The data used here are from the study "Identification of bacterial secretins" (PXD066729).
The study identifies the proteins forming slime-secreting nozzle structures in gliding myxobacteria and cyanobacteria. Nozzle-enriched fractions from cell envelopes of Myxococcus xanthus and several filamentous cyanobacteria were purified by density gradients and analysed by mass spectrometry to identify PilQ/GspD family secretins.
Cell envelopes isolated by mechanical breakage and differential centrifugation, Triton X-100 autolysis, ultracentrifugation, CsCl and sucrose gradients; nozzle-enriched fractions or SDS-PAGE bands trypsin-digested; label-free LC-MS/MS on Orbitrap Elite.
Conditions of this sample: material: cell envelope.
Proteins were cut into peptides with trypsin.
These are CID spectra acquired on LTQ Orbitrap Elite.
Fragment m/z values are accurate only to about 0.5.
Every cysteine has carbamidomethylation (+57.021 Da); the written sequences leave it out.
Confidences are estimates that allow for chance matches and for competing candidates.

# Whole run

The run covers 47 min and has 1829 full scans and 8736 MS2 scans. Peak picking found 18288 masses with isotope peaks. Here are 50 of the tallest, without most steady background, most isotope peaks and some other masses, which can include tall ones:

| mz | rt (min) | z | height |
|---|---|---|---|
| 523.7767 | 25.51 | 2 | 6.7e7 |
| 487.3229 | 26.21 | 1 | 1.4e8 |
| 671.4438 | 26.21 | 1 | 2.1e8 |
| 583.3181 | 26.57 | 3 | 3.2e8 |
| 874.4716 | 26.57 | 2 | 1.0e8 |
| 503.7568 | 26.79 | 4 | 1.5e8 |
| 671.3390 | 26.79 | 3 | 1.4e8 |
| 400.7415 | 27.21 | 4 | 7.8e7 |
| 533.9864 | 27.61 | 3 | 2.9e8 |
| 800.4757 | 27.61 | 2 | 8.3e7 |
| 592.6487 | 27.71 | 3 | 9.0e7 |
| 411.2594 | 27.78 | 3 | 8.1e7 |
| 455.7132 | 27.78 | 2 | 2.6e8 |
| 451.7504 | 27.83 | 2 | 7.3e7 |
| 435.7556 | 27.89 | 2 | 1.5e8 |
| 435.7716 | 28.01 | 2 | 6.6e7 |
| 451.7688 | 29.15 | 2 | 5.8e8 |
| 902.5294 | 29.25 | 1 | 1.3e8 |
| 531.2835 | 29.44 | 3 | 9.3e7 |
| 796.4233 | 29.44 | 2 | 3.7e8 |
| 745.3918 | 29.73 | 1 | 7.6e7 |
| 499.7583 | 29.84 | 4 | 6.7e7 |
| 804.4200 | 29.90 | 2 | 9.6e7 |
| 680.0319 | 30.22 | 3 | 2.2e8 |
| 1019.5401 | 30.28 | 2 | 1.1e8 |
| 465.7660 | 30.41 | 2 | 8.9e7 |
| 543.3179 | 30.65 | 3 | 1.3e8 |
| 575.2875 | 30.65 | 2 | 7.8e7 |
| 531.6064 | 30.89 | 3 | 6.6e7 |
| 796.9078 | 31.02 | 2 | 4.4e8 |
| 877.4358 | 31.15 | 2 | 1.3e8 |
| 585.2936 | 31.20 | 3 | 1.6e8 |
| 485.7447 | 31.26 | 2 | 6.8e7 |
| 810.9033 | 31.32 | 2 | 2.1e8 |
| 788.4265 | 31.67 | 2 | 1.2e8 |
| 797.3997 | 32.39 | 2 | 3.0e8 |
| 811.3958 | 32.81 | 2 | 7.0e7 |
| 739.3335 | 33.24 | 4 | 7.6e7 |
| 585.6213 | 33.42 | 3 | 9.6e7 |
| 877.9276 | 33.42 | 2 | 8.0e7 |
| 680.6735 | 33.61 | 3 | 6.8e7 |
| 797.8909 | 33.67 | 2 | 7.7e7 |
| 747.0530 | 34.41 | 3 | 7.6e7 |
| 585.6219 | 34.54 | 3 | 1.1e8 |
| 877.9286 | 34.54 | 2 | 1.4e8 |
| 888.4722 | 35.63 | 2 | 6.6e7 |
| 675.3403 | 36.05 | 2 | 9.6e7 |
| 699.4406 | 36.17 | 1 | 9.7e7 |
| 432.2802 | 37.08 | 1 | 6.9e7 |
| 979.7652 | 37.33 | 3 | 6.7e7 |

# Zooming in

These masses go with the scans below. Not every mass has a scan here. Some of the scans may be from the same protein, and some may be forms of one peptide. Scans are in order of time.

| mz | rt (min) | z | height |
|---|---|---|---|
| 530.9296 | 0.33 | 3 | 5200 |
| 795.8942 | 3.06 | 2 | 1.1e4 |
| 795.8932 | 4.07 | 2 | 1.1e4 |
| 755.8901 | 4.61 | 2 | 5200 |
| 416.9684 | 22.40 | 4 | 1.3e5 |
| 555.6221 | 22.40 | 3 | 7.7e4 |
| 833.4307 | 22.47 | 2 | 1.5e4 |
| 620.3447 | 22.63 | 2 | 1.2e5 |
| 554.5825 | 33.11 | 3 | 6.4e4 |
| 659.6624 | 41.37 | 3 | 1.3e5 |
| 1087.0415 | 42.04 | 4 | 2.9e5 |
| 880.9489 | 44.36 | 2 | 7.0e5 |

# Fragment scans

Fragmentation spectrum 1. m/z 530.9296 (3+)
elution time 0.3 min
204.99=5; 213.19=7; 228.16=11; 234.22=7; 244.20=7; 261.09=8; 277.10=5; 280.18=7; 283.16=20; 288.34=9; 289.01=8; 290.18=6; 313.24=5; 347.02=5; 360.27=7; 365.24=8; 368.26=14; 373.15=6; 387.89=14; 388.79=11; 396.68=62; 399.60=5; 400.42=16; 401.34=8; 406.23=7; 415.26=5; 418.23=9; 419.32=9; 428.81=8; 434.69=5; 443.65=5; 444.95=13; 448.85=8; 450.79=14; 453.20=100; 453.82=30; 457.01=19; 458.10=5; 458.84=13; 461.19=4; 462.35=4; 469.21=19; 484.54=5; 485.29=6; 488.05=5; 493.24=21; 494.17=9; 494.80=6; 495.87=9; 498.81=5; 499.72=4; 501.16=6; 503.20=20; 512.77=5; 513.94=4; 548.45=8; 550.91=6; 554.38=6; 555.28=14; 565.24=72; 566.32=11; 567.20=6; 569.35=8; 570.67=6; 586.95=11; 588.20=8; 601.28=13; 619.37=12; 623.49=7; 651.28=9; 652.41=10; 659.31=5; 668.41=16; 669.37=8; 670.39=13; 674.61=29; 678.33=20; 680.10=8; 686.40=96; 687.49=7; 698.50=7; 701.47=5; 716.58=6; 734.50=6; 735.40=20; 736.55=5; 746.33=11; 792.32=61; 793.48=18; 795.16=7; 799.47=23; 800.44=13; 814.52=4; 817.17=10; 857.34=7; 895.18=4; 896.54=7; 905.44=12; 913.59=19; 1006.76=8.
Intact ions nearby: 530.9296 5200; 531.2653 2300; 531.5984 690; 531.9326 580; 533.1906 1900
Candidate peptides:
1) DQETLVIGGIM(+15.99)QDR, probability 99%
From: General secretion pathway protein D (gspD, Q1D9E0, Myxococcus xanthus)
Interpreted peaks:
- y3, 418.23
- y4, 565.24
- y4++, 283.16
- y5, 678.33
- y6, 735.40
- y6++, 368.26
- y7, 792.32
- y7++, 396.68
- y8, 905.44
- y8++, 453.20
- y12++, 674.61
- b2, 244.20
- b3, 373.15
- b6, 686.40
- b7, 799.47
- b7++, 400.42
- b8++, 428.81
- b9, 913.59
- b12++, 651.28
- y7-H2O++, 387.89
- b6-H2O, 668.41
- y4 13C, 566.32
- b6 13C, 687.49
- y6 13C, 736.55
- y7 13C, 793.48
- b7 13C, 800.44

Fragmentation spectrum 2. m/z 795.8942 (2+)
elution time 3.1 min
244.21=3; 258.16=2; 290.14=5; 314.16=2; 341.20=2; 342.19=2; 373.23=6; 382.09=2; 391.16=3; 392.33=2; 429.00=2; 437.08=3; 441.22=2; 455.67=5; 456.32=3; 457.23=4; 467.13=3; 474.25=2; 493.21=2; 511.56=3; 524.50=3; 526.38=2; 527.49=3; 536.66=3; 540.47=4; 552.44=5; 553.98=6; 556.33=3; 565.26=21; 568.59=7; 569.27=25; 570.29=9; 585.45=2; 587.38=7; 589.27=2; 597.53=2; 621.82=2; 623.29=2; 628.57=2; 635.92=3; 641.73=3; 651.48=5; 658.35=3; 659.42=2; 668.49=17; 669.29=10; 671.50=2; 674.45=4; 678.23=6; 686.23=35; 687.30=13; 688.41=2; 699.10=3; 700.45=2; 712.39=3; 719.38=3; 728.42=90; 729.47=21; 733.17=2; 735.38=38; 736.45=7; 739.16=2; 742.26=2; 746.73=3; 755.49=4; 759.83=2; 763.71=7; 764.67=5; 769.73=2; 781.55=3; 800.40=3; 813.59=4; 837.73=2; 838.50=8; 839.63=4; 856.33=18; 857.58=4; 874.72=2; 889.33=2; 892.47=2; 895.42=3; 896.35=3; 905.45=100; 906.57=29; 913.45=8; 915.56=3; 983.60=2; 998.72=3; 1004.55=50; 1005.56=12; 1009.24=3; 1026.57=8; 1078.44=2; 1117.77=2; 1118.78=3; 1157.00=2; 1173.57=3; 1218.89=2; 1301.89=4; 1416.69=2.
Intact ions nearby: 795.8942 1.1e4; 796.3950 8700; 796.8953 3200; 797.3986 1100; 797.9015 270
Same neutral mass as scan 1, in a different charge state, but 3 min later. The peaks in common include scan 1's b2, b3, b6, b9, y4, y6 and y8.
Candidate peptides:
1) DQETLVIGGIM(+15.99)QDR, probability 99%
From: General secretion pathway protein D (gspD, Q1D9E0, Myxococcus xanthus)
Interpreted peaks:
- y2, 290.14
- y4, 565.26
- y6, 735.38
- y8, 905.45
- y9, 1004.55
- b2, 244.21
- b3, 373.23
- b4, 474.25
- b5, 587.38
- b6, 686.23
- b8, 856.33
- b9, 913.45
- b10, 1026.57
- b11, 1173.57
- b13, 1416.69
- b4-NH3, 457.23
- b5-H2O, 569.27
- b6-H2O, 668.49
- b8-H2O, 838.50
- b9-H2O, 895.42
- a6, 658.35
- b6 13C, 687.30
- y6 13C, 736.45
- b8-H2O 13C, 839.63
- y8 13C, 906.57
- y9 13C, 1005.56

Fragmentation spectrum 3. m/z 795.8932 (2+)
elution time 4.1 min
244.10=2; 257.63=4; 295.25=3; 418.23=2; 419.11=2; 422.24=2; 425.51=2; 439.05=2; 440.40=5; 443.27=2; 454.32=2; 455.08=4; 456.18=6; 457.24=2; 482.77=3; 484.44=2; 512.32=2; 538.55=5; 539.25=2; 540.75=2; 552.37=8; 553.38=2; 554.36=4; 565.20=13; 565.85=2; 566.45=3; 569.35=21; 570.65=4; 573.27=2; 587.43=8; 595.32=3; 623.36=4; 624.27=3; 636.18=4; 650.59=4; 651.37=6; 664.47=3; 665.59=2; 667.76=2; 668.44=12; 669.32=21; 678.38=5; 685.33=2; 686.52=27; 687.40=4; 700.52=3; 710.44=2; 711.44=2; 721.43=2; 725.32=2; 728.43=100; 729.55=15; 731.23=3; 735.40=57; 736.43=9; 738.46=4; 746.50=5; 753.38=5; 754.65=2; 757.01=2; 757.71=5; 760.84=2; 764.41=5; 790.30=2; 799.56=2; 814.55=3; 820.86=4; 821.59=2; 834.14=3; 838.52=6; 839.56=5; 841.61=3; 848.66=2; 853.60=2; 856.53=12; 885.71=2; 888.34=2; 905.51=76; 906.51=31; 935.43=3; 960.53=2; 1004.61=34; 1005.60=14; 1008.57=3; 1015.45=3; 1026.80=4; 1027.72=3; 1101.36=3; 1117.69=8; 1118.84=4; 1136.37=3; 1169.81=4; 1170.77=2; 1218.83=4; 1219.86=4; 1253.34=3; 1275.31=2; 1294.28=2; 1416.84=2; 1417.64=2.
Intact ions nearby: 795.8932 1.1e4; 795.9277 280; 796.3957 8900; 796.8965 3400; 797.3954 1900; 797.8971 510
The same precursor as scan 2. The peaks in common include that scan's b5, b6, b8, b13, y4, y6, y8 and y9.
Candidate peptides:
1) DQETLVIGGIM(+15.99)QDR, probability 95%
2) DQETLVGIGIM(+15.99)QDR, probability 5%
These differ by one swap of neighbours.
From: General secretion pathway protein D (gspD, Q1D9E0, Myxococcus xanthus)
Interpreted peaks for the first candidate:
- y3, 418.23
- y4, 565.20
- y5, 678.38
- y6, 735.40
- y8, 905.51
- y9, 1004.61
- y10, 1117.69
- y13++, 738.46
- b2, 244.10
- b5, 587.43
- b6, 686.52
- b7, 799.56
- b8, 856.53
- b13, 1416.84
- b4-H2O, 456.18
- b5-H2O, 569.35
- b6-H2O, 668.44
- b6-NH3, 669.32
- b8-H2O, 838.52
- b10-H2O, 1008.57
- b6 13C, 687.40
- y6 13C, 736.43
- y8 13C, 906.51
- y9 13C, 1005.60
- y10 13C, 1118.84

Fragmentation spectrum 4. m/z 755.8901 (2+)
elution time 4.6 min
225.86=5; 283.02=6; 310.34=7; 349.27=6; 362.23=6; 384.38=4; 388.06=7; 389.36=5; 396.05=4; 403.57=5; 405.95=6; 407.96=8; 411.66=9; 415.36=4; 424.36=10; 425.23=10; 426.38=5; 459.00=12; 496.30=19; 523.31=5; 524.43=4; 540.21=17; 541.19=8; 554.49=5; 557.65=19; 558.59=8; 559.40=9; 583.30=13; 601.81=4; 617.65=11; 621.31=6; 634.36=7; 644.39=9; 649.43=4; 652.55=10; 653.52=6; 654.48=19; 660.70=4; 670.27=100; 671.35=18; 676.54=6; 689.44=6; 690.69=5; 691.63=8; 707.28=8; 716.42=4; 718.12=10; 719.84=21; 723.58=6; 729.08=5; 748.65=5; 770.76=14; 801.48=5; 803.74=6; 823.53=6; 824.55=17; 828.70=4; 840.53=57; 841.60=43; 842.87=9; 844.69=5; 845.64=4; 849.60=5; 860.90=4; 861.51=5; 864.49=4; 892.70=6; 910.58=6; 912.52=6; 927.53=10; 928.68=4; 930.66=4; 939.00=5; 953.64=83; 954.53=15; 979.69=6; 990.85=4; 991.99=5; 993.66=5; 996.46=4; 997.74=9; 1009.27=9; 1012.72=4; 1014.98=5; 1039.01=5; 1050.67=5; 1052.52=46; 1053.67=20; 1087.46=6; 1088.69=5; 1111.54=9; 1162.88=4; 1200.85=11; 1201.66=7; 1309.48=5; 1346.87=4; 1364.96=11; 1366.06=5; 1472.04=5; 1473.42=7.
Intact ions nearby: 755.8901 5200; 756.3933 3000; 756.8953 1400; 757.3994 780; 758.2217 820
Candidate peptides:
1) GSNSLVIVASSADYK, probability 99%
From: General secretion pathway protein D (gspD, Q1D9E0, Myxococcus xanthus)
Interpreted peaks:
- y2, 310.34
- y4, 496.30
- y5, 583.30
- y6, 670.27
- y8, 840.53
- y9, 953.64
- y10, 1052.52
- b5, 459.00
- b6-H2O, 540.21
- b7-NH3, 654.48
- b9-NH3, 824.55
- b10-H2O, 910.58
- b11-H2O, 997.74
- y9 13C, 954.53
- y10 13C, 1053.67

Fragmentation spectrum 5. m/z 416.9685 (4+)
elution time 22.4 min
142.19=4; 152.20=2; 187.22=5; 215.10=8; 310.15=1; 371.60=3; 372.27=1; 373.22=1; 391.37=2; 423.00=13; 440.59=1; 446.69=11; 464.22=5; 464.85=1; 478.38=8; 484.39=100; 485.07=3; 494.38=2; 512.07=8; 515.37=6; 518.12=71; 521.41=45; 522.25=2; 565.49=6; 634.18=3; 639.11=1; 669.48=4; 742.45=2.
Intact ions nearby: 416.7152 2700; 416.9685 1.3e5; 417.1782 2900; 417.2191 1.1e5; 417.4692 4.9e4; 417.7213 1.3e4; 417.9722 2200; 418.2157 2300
Candidate peptides:
1) LTLAHSDGKPDAFHR, probability 99%
From: M18 family aminopeptidase (MXAN_2382, Q1D9S1, Myxococcus xanthus)
Interpreted peaks:
- y8++, 464.22
- y9++, 521.41
- y10++, 565.49
- y11++, 634.18
- y11+++, 423.00
- y12++, 669.48
- y12+++, 446.69
- y13+++, 484.39
- y14+++, 518.12
- b2, 215.10
- a2, 187.22

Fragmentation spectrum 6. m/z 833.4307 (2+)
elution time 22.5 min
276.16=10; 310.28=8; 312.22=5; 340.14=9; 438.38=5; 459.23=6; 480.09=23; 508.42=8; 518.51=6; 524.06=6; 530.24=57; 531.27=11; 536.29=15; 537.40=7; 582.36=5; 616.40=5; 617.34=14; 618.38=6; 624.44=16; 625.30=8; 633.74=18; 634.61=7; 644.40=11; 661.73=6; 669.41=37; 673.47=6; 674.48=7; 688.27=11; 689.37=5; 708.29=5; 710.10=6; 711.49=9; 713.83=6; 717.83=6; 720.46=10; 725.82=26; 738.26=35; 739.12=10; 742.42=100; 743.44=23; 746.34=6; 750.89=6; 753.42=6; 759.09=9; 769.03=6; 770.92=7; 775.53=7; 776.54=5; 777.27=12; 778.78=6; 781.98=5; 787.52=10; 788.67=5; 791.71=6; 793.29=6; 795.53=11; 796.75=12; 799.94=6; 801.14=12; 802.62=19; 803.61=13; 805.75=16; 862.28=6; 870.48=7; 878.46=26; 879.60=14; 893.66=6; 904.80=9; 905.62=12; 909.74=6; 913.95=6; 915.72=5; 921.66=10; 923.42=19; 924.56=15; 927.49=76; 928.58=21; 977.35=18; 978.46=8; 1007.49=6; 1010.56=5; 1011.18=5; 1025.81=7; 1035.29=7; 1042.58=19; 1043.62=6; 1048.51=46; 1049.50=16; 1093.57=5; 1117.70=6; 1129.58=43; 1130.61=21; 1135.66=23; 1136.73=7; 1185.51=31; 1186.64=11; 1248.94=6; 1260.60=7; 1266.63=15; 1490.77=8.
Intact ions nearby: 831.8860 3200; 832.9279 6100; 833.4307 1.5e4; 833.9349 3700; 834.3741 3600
Candidate peptides:
1) LTLAHSDGKPDAFHR selected as M+1, probability 99%
From: M18 family aminopeptidase (MXAN_2382, Q1D9S1, Myxococcus xanthus)
Interpreted peaks:
- y2, 312.22
- y3, 459.23
- y4, 530.24
- y6, 742.42
- y7, 870.48
- y8, 927.49
- y9, 1042.58
- y10, 1129.58
- y11, 1266.63
- y11++, 633.74
- y12++, 669.41
- y13++, 725.82
- b5, 536.29
- b7, 738.26
- b8, 795.53
- b9, 923.42
- b11, 1135.66
- b14, 1490.77
- b3-H2O, 310.28
- b7-H2O, 720.46
- b11-H2O, 1117.70
- a5, 508.42
- y4 13C, 531.27
- b7 13C, 739.12
- y6 13C, 743.44
- y8 13C, 928.58
- y9 13C, 1043.62
- y10 13C, 1130.61
- b11 13C, 1136.73

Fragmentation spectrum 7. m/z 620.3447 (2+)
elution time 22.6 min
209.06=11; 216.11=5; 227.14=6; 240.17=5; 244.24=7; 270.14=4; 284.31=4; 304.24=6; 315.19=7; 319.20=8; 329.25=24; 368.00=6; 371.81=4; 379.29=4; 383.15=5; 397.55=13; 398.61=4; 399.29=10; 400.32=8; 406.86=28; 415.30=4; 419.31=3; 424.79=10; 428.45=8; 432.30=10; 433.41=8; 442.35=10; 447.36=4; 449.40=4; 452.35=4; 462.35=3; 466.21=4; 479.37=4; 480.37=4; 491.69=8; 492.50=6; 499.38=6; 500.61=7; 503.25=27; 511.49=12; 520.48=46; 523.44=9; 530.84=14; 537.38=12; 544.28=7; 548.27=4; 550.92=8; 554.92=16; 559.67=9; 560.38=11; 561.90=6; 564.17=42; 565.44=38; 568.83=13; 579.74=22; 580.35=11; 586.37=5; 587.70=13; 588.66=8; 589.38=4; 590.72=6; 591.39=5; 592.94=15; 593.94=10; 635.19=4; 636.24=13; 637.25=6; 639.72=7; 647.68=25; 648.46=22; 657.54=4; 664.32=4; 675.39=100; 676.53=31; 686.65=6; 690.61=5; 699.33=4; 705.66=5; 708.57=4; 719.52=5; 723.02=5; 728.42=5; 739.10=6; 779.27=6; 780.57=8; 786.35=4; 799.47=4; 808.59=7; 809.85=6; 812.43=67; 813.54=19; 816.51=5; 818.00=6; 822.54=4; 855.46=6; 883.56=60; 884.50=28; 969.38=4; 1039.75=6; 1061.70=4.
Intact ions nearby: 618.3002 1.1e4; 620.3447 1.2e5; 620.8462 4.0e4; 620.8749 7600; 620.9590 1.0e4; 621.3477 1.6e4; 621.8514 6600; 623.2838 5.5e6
Candidate peptides:
1) LSGVAHATAIGSR, probability 99%
From: Lipoprotein (MXAN_3102, Q1D7R8, Myxococcus xanthus)
Interpreted peaks:
- y3, 319.20
- y4, 432.30
- y5, 503.25
- y7, 675.39
- y8, 812.43
- y8++, 406.86
- y9, 883.56
- y9++, 442.35
- y11++, 520.48
- y12++, 564.17
- b5, 428.45
- b6, 565.44
- b7, 636.24
- y2-H2O, 244.24
- y4-NH3, 415.30
- y6-H2O, 586.37
- b3-H2O, 240.17
- a4, 329.25
- b7 13C, 637.25
- y7 13C, 676.53
- y8 13C, 813.54
- y9 13C, 884.50

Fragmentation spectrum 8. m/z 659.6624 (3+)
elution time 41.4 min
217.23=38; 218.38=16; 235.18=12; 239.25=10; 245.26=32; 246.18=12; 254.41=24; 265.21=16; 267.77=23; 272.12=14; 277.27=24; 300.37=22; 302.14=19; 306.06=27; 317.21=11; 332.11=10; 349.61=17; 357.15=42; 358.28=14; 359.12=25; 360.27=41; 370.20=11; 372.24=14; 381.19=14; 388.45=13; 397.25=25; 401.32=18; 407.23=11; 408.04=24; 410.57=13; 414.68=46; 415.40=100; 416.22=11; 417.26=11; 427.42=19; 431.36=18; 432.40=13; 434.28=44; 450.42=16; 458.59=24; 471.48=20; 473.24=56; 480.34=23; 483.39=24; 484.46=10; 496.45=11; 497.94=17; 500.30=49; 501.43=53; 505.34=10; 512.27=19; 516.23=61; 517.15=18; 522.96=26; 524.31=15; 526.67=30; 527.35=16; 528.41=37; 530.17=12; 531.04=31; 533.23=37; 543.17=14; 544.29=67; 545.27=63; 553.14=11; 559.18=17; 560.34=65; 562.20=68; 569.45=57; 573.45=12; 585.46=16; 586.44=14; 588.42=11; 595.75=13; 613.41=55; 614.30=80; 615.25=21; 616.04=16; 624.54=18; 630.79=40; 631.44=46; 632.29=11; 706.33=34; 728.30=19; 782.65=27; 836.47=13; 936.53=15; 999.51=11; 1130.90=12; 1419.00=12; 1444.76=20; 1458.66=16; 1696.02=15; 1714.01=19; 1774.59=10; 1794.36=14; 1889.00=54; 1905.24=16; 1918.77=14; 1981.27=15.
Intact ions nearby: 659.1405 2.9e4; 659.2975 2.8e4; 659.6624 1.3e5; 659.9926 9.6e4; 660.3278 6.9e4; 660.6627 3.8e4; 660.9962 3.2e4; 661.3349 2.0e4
Candidate peptides:
1) FRWGDSPVGSDGTPLWAK selected as M+1, probability 99%
From: Methyl-accepting chemotaxis protein (MCP) signaling domain (MXAN_3453, Q1D6S3, Myxococcus xanthus)
Interpreted peaks:
- y10++, 516.23
- b12++, 631.44
- b4-NH3, 530.17
- b8++ or b3-NH3, 473.24
- y5 or y12++, 614.30

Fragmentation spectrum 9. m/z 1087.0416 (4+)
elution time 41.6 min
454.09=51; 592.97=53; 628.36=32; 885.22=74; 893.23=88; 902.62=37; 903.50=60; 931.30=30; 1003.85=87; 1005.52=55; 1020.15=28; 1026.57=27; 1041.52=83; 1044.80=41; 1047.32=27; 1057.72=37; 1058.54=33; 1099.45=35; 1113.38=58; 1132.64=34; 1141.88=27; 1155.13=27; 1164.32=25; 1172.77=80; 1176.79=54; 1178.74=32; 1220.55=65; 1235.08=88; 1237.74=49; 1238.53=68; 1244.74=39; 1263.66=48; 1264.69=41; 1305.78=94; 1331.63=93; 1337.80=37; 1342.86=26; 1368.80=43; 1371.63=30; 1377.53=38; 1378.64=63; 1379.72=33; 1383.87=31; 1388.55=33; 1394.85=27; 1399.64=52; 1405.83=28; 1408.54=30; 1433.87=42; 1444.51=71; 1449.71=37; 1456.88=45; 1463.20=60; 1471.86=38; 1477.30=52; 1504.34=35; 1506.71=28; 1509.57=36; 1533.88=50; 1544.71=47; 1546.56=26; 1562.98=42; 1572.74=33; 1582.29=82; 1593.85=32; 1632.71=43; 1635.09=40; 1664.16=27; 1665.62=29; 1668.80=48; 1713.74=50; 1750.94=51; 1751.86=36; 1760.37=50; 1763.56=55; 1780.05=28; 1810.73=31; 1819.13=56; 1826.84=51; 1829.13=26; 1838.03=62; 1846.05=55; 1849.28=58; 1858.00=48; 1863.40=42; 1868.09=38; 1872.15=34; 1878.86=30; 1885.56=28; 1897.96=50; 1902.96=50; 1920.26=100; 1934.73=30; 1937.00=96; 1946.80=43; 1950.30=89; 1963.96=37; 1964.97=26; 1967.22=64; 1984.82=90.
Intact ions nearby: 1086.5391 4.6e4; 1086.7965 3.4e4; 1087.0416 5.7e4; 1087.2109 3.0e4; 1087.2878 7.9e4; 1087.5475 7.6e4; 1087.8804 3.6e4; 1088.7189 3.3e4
Candidate peptides: unassigned

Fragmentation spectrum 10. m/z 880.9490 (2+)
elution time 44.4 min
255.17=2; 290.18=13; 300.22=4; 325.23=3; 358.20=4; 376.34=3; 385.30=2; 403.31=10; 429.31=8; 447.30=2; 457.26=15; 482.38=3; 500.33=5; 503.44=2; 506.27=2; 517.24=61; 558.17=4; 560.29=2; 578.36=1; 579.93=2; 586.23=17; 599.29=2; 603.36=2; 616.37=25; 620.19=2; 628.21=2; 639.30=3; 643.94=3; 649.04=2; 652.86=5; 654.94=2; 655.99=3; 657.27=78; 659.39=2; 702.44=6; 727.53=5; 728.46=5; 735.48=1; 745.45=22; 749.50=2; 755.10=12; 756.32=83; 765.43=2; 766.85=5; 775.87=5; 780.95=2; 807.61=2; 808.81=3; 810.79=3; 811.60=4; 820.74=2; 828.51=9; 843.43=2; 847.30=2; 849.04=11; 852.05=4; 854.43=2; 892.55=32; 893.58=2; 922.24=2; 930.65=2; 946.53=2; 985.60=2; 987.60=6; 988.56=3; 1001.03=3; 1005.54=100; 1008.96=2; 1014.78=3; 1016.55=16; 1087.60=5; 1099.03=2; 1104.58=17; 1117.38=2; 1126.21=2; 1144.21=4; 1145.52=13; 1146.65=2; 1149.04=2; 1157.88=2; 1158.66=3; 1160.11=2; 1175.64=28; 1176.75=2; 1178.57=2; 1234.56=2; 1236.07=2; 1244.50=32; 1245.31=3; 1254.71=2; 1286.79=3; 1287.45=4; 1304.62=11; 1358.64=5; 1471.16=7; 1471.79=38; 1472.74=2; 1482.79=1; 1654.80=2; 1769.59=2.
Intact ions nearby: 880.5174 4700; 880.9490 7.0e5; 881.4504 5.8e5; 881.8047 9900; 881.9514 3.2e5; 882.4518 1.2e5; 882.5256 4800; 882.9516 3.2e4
Candidate peptides:
1) (-17.03)-QVFVEAVIM(+15.99)EVNLDR, probability 99%
From: General secretion pathway protein D (gspD, Q1D9E0, Myxococcus xanthus)
Interpreted peaks:
- y2, 290.18
- y3, 403.31
- y4, 517.24
- y5, 616.37
- y6, 745.45
- y7, 892.55
- y8, 1005.54
- y9, 1104.58
- y10, 1175.64
- y11, 1304.62
- y11++, 652.86
- y12++, 702.44
- y13++, 775.87
- b3, 358.20
- b4, 457.26
- b5, 586.23
- b6, 657.27
- b7, 756.32
- b9, 1016.55
- b10, 1145.52
- b11, 1244.50
- b12, 1358.64
- b13, 1471.79
- y3-H2O, 385.30
- y4-NH3, 500.33
- y6-H2O, 727.53
- y8-H2O, 987.60
- y9-NH3, 1087.60
- y10-NH3, 1158.66
- y11-H2O, 1286.79
- b6-H2O, 639.30
- a4, 429.31
- a5, 558.17
- y7 13C, 893.58
- b10 13C, 1146.65
- y10 13C, 1176.75
- b11 13C, 1245.31
- b13 13C, 1472.74

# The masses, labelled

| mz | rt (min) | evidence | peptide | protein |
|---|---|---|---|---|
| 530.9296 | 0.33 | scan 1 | DQETLVIGGIM(+15.99)QDR | gspD |
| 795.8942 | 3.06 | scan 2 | DQETLVIGGIM(+15.99)QDR | gspD |
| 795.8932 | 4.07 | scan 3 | DQETLVIGGIM(+15.99)QDR | gspD |
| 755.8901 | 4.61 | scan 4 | GSNSLVIVASSADYK | gspD |
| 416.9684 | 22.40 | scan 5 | LTLAHSDGKPDAFHR | M18 family aminopeptidase (Q1D9S1) |
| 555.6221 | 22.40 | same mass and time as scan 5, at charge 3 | LTLAHSDGKPDAFHR | M18 family aminopeptidase (Q1D9S1) |
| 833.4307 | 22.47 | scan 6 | LTLAHSDGKPDAFHR selected as M+1 | M18 family aminopeptidase (Q1D9S1) |
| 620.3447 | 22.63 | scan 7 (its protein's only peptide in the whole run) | LSGVAHATAIGSR | Lipoprotein (Q1D7R8) (rests on one peptide) |
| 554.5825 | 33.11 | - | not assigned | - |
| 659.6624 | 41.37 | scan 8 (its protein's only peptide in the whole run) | FRWGDSPVGSDGTPLWAK selected as M+1 | Methyl-accepting chemotaxis protein (MCP) signaling domain (Q1D6S3) (rests on one peptide) |
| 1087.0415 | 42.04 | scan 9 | not assigned | - |
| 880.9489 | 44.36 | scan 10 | (-17.03)-QVFVEAVIM(+15.99)EVNLDR | gspD |

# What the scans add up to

- Scans 1, 2, 3, 4 and 10: 3 peptides of General secretion pathway protein D (gspD, Q1D9E0, Myxococcus xanthus). These scans cover residues 404-418, 433-447 and 653-666 of its 863 residues.